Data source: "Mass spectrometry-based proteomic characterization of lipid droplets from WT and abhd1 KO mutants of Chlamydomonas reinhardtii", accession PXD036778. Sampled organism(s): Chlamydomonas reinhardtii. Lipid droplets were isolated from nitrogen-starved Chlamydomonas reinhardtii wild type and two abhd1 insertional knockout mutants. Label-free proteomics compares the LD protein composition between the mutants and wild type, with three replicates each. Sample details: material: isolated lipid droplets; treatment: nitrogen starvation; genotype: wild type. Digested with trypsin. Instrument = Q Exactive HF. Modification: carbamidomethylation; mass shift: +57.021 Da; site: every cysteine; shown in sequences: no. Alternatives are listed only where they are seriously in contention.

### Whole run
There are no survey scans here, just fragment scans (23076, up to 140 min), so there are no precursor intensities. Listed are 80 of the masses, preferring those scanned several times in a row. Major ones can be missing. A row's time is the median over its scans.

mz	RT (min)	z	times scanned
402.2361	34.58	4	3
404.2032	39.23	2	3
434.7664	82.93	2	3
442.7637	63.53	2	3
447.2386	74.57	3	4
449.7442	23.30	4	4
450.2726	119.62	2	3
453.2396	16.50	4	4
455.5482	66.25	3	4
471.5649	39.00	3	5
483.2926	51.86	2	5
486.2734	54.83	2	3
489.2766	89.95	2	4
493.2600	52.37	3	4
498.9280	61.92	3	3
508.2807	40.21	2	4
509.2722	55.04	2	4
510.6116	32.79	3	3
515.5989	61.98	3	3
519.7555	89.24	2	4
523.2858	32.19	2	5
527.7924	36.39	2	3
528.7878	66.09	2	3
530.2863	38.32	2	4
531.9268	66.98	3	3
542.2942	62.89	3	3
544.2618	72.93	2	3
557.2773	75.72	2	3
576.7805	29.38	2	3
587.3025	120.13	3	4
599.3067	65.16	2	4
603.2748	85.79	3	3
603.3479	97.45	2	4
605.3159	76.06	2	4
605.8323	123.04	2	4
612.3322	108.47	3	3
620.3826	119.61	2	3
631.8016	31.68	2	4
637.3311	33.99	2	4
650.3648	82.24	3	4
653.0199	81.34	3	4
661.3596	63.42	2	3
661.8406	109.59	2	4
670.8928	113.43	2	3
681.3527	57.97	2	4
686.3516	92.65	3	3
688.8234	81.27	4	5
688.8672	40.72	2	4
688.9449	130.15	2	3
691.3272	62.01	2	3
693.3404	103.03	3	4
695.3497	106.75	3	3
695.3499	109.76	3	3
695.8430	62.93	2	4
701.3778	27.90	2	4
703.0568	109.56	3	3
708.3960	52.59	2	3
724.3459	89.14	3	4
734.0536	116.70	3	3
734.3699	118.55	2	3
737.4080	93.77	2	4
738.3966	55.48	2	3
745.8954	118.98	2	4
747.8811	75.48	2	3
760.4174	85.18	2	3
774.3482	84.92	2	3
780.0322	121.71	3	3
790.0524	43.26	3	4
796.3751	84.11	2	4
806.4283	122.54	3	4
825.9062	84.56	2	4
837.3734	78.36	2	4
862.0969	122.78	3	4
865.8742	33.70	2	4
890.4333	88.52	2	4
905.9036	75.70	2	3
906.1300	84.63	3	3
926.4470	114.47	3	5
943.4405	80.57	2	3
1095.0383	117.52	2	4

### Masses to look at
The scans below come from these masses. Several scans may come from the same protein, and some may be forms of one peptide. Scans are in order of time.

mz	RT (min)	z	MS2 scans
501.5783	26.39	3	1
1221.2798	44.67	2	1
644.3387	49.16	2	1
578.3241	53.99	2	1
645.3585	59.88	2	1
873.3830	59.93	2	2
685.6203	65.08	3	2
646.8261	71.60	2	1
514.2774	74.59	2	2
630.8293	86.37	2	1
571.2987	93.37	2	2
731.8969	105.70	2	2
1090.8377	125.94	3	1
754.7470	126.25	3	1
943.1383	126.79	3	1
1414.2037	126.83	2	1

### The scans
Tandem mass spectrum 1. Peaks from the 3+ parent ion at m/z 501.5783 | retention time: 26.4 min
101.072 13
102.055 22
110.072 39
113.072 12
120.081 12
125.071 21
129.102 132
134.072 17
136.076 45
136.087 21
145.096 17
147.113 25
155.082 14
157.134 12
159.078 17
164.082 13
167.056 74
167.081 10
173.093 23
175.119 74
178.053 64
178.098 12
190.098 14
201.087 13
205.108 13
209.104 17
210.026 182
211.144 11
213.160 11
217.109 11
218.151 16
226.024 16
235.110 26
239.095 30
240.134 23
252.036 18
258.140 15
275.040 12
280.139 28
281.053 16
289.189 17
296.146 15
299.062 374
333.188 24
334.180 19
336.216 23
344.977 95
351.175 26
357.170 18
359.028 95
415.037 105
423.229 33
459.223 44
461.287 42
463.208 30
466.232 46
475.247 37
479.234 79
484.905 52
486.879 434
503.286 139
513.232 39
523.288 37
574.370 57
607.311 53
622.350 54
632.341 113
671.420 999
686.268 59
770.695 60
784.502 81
Call: AHAAQDSAEVAYAAK 0.90
Protein: Uncharacterized protein (CHLRE_02g083354v5, A0A2K3E0P2)
Assigned peaks:
m/z 129.10: y1-H2O+
m/z 479.23: b5+
m/z 622.35: y6+
m/z 136.08: Y immonium
m/z 110.07: H immonium
m/z 523.29: y5+
m/z 280.14: b3+
m/z 351.18: b4+
m/z 147.11: y1+
m/z 102.06: E immonium
m/z 289.19: y3+
m/z 209.10: b2+
m/z 145.10: y3++
m/z 218.15: y2+
m/z 101.07: Q immonium

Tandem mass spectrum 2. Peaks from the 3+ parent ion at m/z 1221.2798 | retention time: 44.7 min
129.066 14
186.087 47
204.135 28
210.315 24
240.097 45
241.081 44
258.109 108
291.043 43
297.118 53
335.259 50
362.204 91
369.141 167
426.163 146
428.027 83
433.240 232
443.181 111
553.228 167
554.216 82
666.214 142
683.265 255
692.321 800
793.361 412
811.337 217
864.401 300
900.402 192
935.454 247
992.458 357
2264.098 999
Call: no confident match

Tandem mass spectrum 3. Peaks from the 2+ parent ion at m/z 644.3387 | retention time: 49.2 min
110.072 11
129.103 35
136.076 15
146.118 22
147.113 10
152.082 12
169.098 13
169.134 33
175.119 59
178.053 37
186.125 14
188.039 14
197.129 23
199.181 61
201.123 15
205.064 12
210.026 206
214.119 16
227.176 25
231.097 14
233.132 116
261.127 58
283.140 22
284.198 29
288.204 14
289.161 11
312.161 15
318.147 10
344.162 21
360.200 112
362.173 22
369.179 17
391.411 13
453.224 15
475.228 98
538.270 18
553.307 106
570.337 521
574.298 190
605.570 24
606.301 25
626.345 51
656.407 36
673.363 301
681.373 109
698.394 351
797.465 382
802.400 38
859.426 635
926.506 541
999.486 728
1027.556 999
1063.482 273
Call: M(+15.99)LTEVQPGQLR 0.99
Protein: cytochrome-c oxidase (cox2b, Q9AU02)
Assigned peaks:
m/z 1027.56: y9+
m/z 926.51: y8+
m/z 570.34: y5+
m/z 797.47: y7+
m/z 698.39: y6+
m/z 233.13: a2+
m/z 681.37: y6-NH3+
m/z 553.31: y5-NH3+
m/z 175.12: y1+
m/z 261.13: b2+
m/z 197.13: b2-CH4SO+
m/z 362.17: b3+
m/z 283.14: int QPG
m/z 344.16: b3-H2O+
m/z 288.20: y2+
m/z 231.10: int TE

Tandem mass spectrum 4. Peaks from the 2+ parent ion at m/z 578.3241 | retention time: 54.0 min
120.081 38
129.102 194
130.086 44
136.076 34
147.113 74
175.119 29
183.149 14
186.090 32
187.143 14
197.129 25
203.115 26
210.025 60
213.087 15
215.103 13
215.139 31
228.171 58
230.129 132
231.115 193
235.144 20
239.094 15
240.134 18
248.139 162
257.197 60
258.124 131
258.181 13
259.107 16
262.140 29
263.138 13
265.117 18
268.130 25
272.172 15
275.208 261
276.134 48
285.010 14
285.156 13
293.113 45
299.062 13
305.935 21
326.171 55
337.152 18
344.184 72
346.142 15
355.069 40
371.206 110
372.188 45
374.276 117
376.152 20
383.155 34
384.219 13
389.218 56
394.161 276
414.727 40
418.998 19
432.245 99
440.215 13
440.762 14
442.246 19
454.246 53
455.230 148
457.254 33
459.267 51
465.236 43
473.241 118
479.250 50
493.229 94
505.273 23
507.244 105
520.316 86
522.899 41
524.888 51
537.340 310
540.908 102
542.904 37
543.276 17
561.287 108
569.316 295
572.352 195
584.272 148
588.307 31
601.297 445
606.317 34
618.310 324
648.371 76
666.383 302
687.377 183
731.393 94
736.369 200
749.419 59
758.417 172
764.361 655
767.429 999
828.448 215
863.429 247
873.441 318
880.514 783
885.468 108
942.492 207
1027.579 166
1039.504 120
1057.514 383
Call: QFLTEYVKK 0.99
Protein: cytochrome-c oxidase (cox2b, Q9AU02)
Assigned peaks:
m/z 767.43: y6+
m/z 880.51: y7+
m/z 764.36: b6-H2O+
m/z 601.30: b5-H2O+
m/z 537.34: y4+
m/z 666.38: y5+
m/z 569.32: precursor-H2O++
m/z 394.16: int TEY
m/z 275.21: y2+
m/z 863.43: b7-H2O+
m/z 129.10: y1-H2O+
m/z 1027.58: y8+
m/z 248.14: a2+
m/z 258.12: b2-H2O+
m/z 473.24: b4-NH3+
m/z 374.28: y3+
m/z 371.21: b3-H2O+
m/z 507.24: int LTEY
m/z 432.25: y7-NH3++
m/z 493.23: int TEYV
m/z 520.32: y4-NH3+
m/z 648.37: y5-H2O+
m/z 147.11: y1+
m/z 344.18: int LTE
m/z 257.20: y2-H2O+
m/z 749.42: y6-H2O+
m/z 228.17: int VK
m/z 389.22: b3+
m/z 326.17: int LTE-H2O
m/z 276.13: b2+
m/z 372.19: b3-NH3+
m/z 293.11: int EY
m/z 130.09: y1-NH3+
m/z 120.08: F immonium
m/z 136.08: Y immonium
m/z 215.14: int LT
m/z 197.13: int LT-H2O
m/z 505.27: b8++
m/z 376.15: int TEY-H2O
m/z 235.14: int YV-CO
m/z 265.12: int EY-CO
m/z 259.11: b2-NH3+
m/z 440.76: y7++
m/z 187.14: int LT-CO
m/z 258.18: y2-NH3+
m/z 384.22: y6++
m/z 263.14: int YV

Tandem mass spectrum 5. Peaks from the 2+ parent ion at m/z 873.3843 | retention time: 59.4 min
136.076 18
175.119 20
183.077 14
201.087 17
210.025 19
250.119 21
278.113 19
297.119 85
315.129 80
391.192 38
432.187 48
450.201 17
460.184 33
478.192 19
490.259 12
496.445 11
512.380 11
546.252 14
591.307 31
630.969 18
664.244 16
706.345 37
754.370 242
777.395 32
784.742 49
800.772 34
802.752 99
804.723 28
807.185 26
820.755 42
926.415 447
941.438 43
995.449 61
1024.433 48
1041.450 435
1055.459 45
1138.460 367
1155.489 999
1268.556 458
Call: EANYLNN(+0.98)GDYTVSER 0.99
Protein: dolichyl-diphosphooligosaccharide--protein glycotransferase (CHLRE_07g330100v5, A0A2K3DJV9)
Assigned peaks:
m/z 1155.49: y10+
m/z 1268.56: y11+
m/z 926.42: y8+
m/z 1041.45: y9+
m/z 1138.46: y10-NH3+
m/z 754.37: y6+
m/z 297.12: b3-H2O+
m/z 315.13: b3+
m/z 1024.43: y9-NH3+
m/z 391.19: y3+
m/z 460.18: b4-H2O+
m/z 591.31: y5+
m/z 250.12: int NY-CO
m/z 175.12: y1+
m/z 278.11: int NY
m/z 478.19: b4+
m/z 136.08: Y immonium
m/z 201.09: b2+
m/z 450.20: a4+
m/z 183.08: b2-H2O+
m/z 490.26: y4+

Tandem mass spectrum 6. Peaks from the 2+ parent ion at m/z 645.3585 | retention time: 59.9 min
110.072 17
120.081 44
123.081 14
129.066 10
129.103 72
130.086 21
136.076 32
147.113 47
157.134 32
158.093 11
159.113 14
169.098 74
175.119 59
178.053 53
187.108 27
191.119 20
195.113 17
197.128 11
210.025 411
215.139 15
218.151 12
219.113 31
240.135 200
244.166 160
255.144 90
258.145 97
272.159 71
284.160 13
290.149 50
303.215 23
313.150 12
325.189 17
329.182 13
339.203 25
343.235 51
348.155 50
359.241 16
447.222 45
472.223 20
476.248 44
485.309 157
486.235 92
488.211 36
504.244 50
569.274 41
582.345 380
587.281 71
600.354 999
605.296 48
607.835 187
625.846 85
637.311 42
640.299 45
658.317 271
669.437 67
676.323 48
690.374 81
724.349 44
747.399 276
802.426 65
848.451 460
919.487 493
Call: VSALATGPSYVPK 0.99
Protein: Uncharacterized protein (CHLRE_18g750047v5, A0A2K3CNK7)
Assigned peaks:
m/z 919.49: y9+
m/z 848.45: y8+
m/z 747.40: y7+
m/z 240.14: b3-H2O+
m/z 244.17: y2+
m/z 258.15: b3+
m/z 169.10: b2-H2O+
m/z 129.10: y1-H2O+
m/z 272.16: int SAL
m/z 343.24: y3+
m/z 348.16: int PSY
m/z 147.11: y1+
m/z 447.22: int PSYV
m/z 136.08: Y immonium
m/z 187.11: b2+
m/z 130.09: y1-NH3+
m/z 159.11: a2+

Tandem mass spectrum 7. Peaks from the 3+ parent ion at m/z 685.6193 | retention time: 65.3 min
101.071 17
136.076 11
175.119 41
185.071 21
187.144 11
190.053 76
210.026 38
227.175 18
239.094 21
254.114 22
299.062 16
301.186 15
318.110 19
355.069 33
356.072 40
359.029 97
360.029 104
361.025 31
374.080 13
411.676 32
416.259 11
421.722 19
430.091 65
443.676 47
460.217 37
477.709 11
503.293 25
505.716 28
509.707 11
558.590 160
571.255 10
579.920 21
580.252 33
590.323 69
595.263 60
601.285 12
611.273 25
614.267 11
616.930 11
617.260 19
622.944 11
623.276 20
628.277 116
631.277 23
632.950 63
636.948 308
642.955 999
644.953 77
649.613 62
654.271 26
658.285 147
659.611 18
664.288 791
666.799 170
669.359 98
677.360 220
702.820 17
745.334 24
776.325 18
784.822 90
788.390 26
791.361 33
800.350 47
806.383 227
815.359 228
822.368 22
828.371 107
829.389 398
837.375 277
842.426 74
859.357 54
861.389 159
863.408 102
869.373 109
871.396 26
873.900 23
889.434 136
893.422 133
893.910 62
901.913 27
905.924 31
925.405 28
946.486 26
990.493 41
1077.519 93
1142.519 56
Call: unidentified

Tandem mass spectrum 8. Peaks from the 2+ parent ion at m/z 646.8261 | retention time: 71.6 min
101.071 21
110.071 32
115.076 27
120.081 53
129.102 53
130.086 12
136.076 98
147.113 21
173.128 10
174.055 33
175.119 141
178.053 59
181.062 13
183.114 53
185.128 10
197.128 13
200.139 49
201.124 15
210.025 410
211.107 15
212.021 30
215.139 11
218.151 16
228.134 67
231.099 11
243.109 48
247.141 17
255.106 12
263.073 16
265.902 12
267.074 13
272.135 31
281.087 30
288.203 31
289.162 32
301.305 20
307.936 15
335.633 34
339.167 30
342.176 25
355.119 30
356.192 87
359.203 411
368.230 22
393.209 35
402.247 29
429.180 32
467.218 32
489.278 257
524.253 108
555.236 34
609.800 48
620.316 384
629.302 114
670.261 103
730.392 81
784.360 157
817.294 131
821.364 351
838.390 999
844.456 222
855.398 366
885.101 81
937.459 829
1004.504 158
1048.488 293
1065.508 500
Call: LNQVW(+31.99)MSINR 0.90
Protein: cytochrome-c oxidase (cox2b, Q9AU02)
Assigned peaks:
m/z 838.39: y6+
m/z 937.46: y7+
m/z 1065.51: y8+
m/z 620.32: y5+
m/z 821.36: y6-NH3+
m/z 1048.49: y8-NH3+
m/z 489.28: y4+
m/z 175.12: y1+
m/z 524.25: y8-H2O++
m/z 356.19: b3+
m/z 228.13: b2+
m/z 183.11: int SI-H2O
m/z 200.14: a2+
m/z 243.11: int NQ
m/z 289.16: y2+
m/z 272.14: y2-NH3+
m/z 339.17: b3-NH3+
m/z 402.25: y3+
m/z 342.18: int NQV
m/z 101.07: Q immonium
m/z 201.12: int SI
m/z 211.11: b2-NH3+
m/z 173.13: int SI-CO

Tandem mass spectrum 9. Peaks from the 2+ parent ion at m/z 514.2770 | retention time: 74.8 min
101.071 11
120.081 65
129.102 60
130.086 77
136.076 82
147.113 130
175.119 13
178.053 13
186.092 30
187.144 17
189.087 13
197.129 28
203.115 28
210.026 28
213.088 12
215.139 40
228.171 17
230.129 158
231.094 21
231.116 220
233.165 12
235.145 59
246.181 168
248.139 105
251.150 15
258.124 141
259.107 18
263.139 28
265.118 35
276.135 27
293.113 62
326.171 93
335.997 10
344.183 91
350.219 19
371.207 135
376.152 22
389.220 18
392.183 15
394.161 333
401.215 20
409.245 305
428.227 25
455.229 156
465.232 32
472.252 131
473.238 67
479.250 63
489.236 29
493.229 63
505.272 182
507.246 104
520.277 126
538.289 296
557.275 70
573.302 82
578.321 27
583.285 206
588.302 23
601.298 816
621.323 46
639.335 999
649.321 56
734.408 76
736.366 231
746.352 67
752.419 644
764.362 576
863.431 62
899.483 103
Compared with scan 4, this peptide measures about 128.09 Da lighter. Shared peaks include scan 4's b2+, b3+ and y1+. Shifted by that mass: that scan's y3+ to 246.18 (y2+ here), y4+ to 409.25 (y3+ here), y5+ to 538.29 (y4+ here), y6+ to 639.34 (y5+ here), y7+ to 752.42 (y6+ here).
Call: QFLTEYVK 0.99
Protein: cytochrome-c oxidase (cox2b, Q9AU02)
Assigned peaks:
m/z 639.34: y5+
m/z 601.30: b5-H2O+
m/z 752.42: y6+
m/z 764.36: b6-H2O+
m/z 394.16: int TEY
m/z 409.25: y3+
m/z 538.29: y4+
m/z 505.27: precursor-H2O++
m/z 246.18: y2+
m/z 258.12: b2-H2O+
m/z 371.21: b3-H2O+
m/z 472.25: b4-H2O+
m/z 147.11: y1+
m/z 520.28: y4-H2O+
m/z 248.14: a2+
m/z 507.25: int LTEY
m/z 899.48: y7+
m/z 326.17: int LTE-H2O
m/z 344.18: int LTE
m/z 136.08: Y immonium
m/z 130.09: y1-NH3+
m/z 734.41: y6-H2O+
m/z 473.24: b4-NH3+
m/z 120.08: F immonium
m/z 493.23: int TEYV
m/z 293.11: int EY
m/z 863.43: b7-H2O+
m/z 129.10: y1-H2O+
m/z 235.15: int YV-CO
m/z 621.32: y5-H2O+
m/z 215.14: int LT
m/z 265.12: int EY-CO
m/z 263.14: int YV
m/z 197.13: int LT-H2O
m/z 276.14: b2+
m/z 376.15: int TEY-H2O
m/z 389.22: b3+
m/z 259.11: b2-NH3+
m/z 187.14: int LT-CO
m/z 228.17: y2-H2O+
m/z 392.18: int EYV
m/z 101.07: a1+

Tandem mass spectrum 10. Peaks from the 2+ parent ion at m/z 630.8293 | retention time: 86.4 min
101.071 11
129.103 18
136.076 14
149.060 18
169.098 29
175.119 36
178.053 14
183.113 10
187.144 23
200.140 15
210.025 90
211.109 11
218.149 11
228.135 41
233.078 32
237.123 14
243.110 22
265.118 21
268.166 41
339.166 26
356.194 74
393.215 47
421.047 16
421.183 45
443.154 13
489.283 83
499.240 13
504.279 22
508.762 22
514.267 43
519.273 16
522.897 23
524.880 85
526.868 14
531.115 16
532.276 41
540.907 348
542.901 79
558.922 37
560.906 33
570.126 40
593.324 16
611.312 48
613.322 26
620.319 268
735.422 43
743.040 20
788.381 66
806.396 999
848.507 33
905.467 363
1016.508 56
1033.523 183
Relative to scan 8, this peptide measures about 31.99 Da lighter. Shared peaks include that scan's b2+, b3+, y1+, y4+ and y5+. Moved by the same mass: that scan's y6+ to 806.40, y7+ to 905.47, y8+ to 1033.52.
Call: LNQVWMSINR 0.99
Protein: cytochrome-c oxidase (cox2b, Q9AU02)
Assigned peaks:
m/z 806.40: y6+
m/z 905.47: y7+
m/z 620.32: y5+
m/z 1033.52: y8+
m/z 489.28: y4+
m/z 356.19: b3+
m/z 788.38: y6-H2O+
m/z 1016.51: y8-NH3+
m/z 228.14: b2+
m/z 175.12: y1+
m/z 339.17: b3-NH3+
m/z 243.11: int NQ
m/z 200.14: a2+
m/z 211.11: b2-NH3+
m/z 101.07: Q immonium

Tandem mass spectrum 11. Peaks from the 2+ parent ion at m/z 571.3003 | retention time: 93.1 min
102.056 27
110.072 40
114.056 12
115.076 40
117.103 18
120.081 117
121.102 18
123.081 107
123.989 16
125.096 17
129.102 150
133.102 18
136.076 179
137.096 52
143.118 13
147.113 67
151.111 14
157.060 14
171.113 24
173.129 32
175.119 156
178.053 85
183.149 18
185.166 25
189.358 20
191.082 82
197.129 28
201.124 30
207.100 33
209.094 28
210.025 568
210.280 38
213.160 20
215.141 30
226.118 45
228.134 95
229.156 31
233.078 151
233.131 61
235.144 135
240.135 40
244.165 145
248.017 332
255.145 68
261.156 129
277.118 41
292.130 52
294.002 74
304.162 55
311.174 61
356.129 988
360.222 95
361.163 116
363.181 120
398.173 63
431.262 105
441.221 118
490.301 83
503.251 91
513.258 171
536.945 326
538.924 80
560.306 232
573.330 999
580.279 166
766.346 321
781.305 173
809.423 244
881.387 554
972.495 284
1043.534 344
Call: (-17.03)-QPM(+15.99)LLEAVNK 0.99
Protein: Peroxisomal biogenesis factor 11 (CHLRE_06g263300v5, A0A2K3DMT5)
Assigned peaks:
m/z 356.13: b3+
m/z 560.31: y5+
m/z 129.10: y1-H2O+
m/z 261.16: y2+
m/z 431.26: y4+
m/z 360.22: y3+
m/z 191.08: b2-H2O+
m/z 147.11: y1+
m/z 292.13: b3-CH4SO+
m/z 209.09: b2+
m/z 102.06: E immonium

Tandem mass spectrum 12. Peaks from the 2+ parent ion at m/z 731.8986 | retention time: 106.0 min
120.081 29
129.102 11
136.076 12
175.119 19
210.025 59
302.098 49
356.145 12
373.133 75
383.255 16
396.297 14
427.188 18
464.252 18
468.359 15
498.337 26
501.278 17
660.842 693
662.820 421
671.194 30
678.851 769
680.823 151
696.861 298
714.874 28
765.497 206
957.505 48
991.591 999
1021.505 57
Call: DGEAVPEPAVPLLR 0.90
Protein: Uncharacterized protein (CHLRE_03g183400v5, A8JH83)
Assigned peaks:
m/z 991.59: y9+
m/z 765.50: y7+
m/z 373.13: b4+
m/z 302.10: b3+
m/z 498.34: y4+
m/z 175.12: y1+
m/z 383.26: y7++

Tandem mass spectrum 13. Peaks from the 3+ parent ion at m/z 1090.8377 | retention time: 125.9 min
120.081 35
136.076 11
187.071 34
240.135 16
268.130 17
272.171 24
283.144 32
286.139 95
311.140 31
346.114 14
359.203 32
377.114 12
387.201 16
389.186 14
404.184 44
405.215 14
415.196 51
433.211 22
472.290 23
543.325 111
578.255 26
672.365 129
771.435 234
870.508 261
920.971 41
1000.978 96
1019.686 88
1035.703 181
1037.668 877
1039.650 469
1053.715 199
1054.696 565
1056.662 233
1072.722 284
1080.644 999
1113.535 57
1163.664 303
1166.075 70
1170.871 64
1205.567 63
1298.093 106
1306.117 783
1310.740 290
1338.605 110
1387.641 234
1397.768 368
Call: EGVFYGQCSELCGANHSFM(+15.99)PIVVEAISPR 0.90
Protein: cytochrome-c oxidase (cox2b, Q9AU02)
Assigned peaks:
m/z 1080.64: y10+
m/z 1310.74: y12-CH4SO+
m/z 870.51: y8+
m/z 771.44: y7+
m/z 672.37: y6+
m/z 543.33: y5+
m/z 1000.98: y18++
m/z 286.14: b3+
m/z 1113.54: y20-NH3++
m/z 415.20: b4-H2O+
m/z 920.97: y17++
m/z 120.08: F immonium
m/z 187.07: b2+
m/z 359.20: y3+
m/z 578.26: b5-H2O+
m/z 272.17: y2+
m/z 472.29: y4+
m/z 433.21: b4+
m/z 268.13: b3-H2O+
m/z 405.22: a4+
m/z 377.11: int CSE
m/z 136.08: Y immonium

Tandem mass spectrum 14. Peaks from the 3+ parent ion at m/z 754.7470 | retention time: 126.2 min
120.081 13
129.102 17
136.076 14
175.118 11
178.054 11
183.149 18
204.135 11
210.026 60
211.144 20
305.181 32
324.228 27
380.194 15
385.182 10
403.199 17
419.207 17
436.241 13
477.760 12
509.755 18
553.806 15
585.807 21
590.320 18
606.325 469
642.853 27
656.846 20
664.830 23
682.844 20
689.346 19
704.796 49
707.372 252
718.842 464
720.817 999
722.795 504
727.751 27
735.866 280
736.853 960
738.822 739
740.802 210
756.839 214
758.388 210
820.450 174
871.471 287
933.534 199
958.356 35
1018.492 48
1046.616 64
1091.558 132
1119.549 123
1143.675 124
Call: VM(+31.99)RPLELM(+15.99)TPLLITPGFTGK 0.85
Protein: Peroxisomal biogenesis factor 11 (CHLRE_06g263300v5, A0A2K3DMT5)
Assigned peaks:
m/z 606.33: y6+
m/z 871.47: b7+
m/z 707.37: y7+
m/z 758.39: b6+
m/z 933.53: y9+
m/z 820.45: y8+
m/z 1091.56: a9+
m/z 1143.68: y11+
m/z 1119.55: b9+
m/z 1046.62: y10+
m/z 1018.49: b8+
m/z 305.18: y3+
m/z 324.23: int PLL
m/z 656.85: b11-NH3++
m/z 509.76: b8++
m/z 129.10: y1-H2O+
m/z 419.21: b3+
m/z 403.20: int TPGF
m/z 436.24: b7++
m/z 120.08: F immonium
m/z 204.14: y2+

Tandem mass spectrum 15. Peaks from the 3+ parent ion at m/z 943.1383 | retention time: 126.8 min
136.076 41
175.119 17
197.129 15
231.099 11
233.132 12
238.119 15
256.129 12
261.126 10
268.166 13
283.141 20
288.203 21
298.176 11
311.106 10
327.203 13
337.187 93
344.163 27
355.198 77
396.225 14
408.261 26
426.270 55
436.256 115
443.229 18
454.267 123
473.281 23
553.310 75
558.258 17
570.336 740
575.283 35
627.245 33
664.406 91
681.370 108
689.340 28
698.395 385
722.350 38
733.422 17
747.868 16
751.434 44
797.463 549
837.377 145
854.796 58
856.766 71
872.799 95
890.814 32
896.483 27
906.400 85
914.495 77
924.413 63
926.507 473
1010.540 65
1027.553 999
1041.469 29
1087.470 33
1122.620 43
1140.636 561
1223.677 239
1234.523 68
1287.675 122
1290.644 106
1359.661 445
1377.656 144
Compared with scan 3, the neutral mass is about 1539.73 Da heavier. Shared peaks include scan 3's y1+, y2+, y5+, y6+, y7+, y8+ and y9+.
Call: VPASVPISYNFDSYM(+15.99)LTEVQPGQLR 0.99
Protein: cytochrome-c oxidase (cox2b, Q9AU02)
Assigned peaks:
m/z 1027.55: y9+
m/z 570.34: y5+
m/z 1140.64: y10+
m/z 797.46: y7+
m/z 926.51: y8+
m/z 1359.66: b13-H2O+
m/z 698.40: y6+
m/z 1223.68: y11-CH4SO+
m/z 454.27: b5+
m/z 1287.68: y11+
m/z 436.26: b5-H2O+
m/z 681.37: y6-NH3+
m/z 1290.64: b12+
m/z 337.19: b4-H2O+
m/z 664.41: b7+
m/z 355.20: b4+
m/z 914.50: b9+
m/z 553.31: y5-NH3+
m/z 1010.54: b10-H2O+
m/z 426.27: a5+
m/z 751.43: b8+
m/z 1122.62: y10-H2O+
m/z 136.08: Y immonium
m/z 722.35: int PISYNF
m/z 575.28: int PISYN
m/z 896.48: b9-H2O+
m/z 473.28: y4+
m/z 288.20: y2+
m/z 283.14: int QPG
m/z 175.12: y1+
m/z 733.42: b8-H2O+
m/z 238.12: int PAS-H2O
m/z 197.13: b2+
m/z 396.23: int PGQL
m/z 327.20: a4+
m/z 268.17: b3+
m/z 256.13: int PAS
m/z 233.13: int M(+15.99)L-CO
m/z 298.18: int PIS
m/z 231.10: int TE
m/z 311.11: int YM(+15.99)
m/z 261.13: int M(+15.99)L

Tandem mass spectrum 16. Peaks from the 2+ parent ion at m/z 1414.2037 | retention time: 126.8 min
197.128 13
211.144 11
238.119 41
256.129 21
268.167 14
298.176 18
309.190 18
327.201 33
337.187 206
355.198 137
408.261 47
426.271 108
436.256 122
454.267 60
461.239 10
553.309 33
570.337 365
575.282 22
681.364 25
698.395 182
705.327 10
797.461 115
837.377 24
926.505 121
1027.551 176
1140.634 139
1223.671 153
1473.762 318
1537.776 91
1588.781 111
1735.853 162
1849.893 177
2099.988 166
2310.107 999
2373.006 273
Same neutral mass as scan 15, in a different charge state and at about the same time. Shared peaks include that scan's b4+, b5+, y5+, y6+, y7+, y8+, y9+ and y10+.
Call: VPASVPISYNFDSYM(+15.99)LTEVQPGQLR 0.90
Protein: cytochrome-c oxidase (cox2b, Q9AU02)
Assigned peaks:
m/z 570.34: y5+
m/z 1473.76: y13-CH4SO+
m/z 337.19: b4-H2O+
m/z 698.40: y6+
m/z 1027.55: y9+
m/z 1223.67: y11-CH4SO+
m/z 1140.63: y10+
m/z 355.20: b4+
m/z 436.26: b5-H2O+
m/z 926.51: y8+
m/z 797.46: y7+
m/z 426.27: a5+
m/z 1537.78: y13+
m/z 454.27: b5+
m/z 238.12: int PAS-H2O
m/z 327.20: a4+
m/z 553.31: y5-NH3+
m/z 681.36: y6-NH3+
m/z 575.28: int PISYN
m/z 256.13: int PAS
m/z 298.18: int PIS
m/z 268.17: b3+
m/z 197.13: b2+
m/z 461.24: int PISY

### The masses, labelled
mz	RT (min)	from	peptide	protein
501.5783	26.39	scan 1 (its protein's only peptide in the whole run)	AHAAQDSAEVAYAAK	Uncharacterized protein (A0A2K3E0P2) (rests on one peptide)
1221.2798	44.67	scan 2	unassigned	-
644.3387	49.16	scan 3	M(+15.99)LTEVQPGQLR	cox2b
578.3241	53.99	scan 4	QFLTEYVKK	cox2b
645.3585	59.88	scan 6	VSALATGPSYVPK	Uncharacterized protein (A0A2K3CNK7)
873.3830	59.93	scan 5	EANYLNN(+0.98)GDYTVSER	dolichyl-diphosphooligosaccharide--protein glycotransferase (A0A2K3DJV9)
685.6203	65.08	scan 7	unassigned	-
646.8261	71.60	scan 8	LNQVW(+31.99)MSINR	cox2b
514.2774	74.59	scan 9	QFLTEYVK	cox2b
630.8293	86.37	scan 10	LNQVWMSINR	cox2b
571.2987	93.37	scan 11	(-17.03)-QPM(+15.99)LLEAVNK	Peroxisomal biogenesis factor 11 (A0A2K3DMT5)
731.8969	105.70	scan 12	DGEAVPEPAVPLLR	Uncharacterized protein (A8JH83)
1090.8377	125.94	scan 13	EGVFYGQCSELCGANHSFM(+15.99)PIVVEAISPR	cox2b
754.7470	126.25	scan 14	VM(+31.99)RPLELM(+15.99)TPLLITPGFTGK	Peroxisomal biogenesis factor 11 (A0A2K3DMT5)
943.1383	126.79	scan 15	VPASVPISYNFDSYM(+15.99)LTEVQPGQLR	cox2b
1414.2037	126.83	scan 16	VPASVPISYNFDSYM(+15.99)LTEVQPGQLR	cox2b

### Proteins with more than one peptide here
- Scans 3, 4, 8, 9, 10, 13, 15 and 16: 6 peptides of cytochrome-c oxidase (cox2b, Q9AU02). These scans cover residues 34-58 and 103-150 of its 153 residues.
- Scans 11 and 14: 2 peptides of Peroxisomal biogenesis factor 11 (CHLRE_06g263300v5, A0A2K3DMT5). These scans cover residues 60-89 of its 234 residues.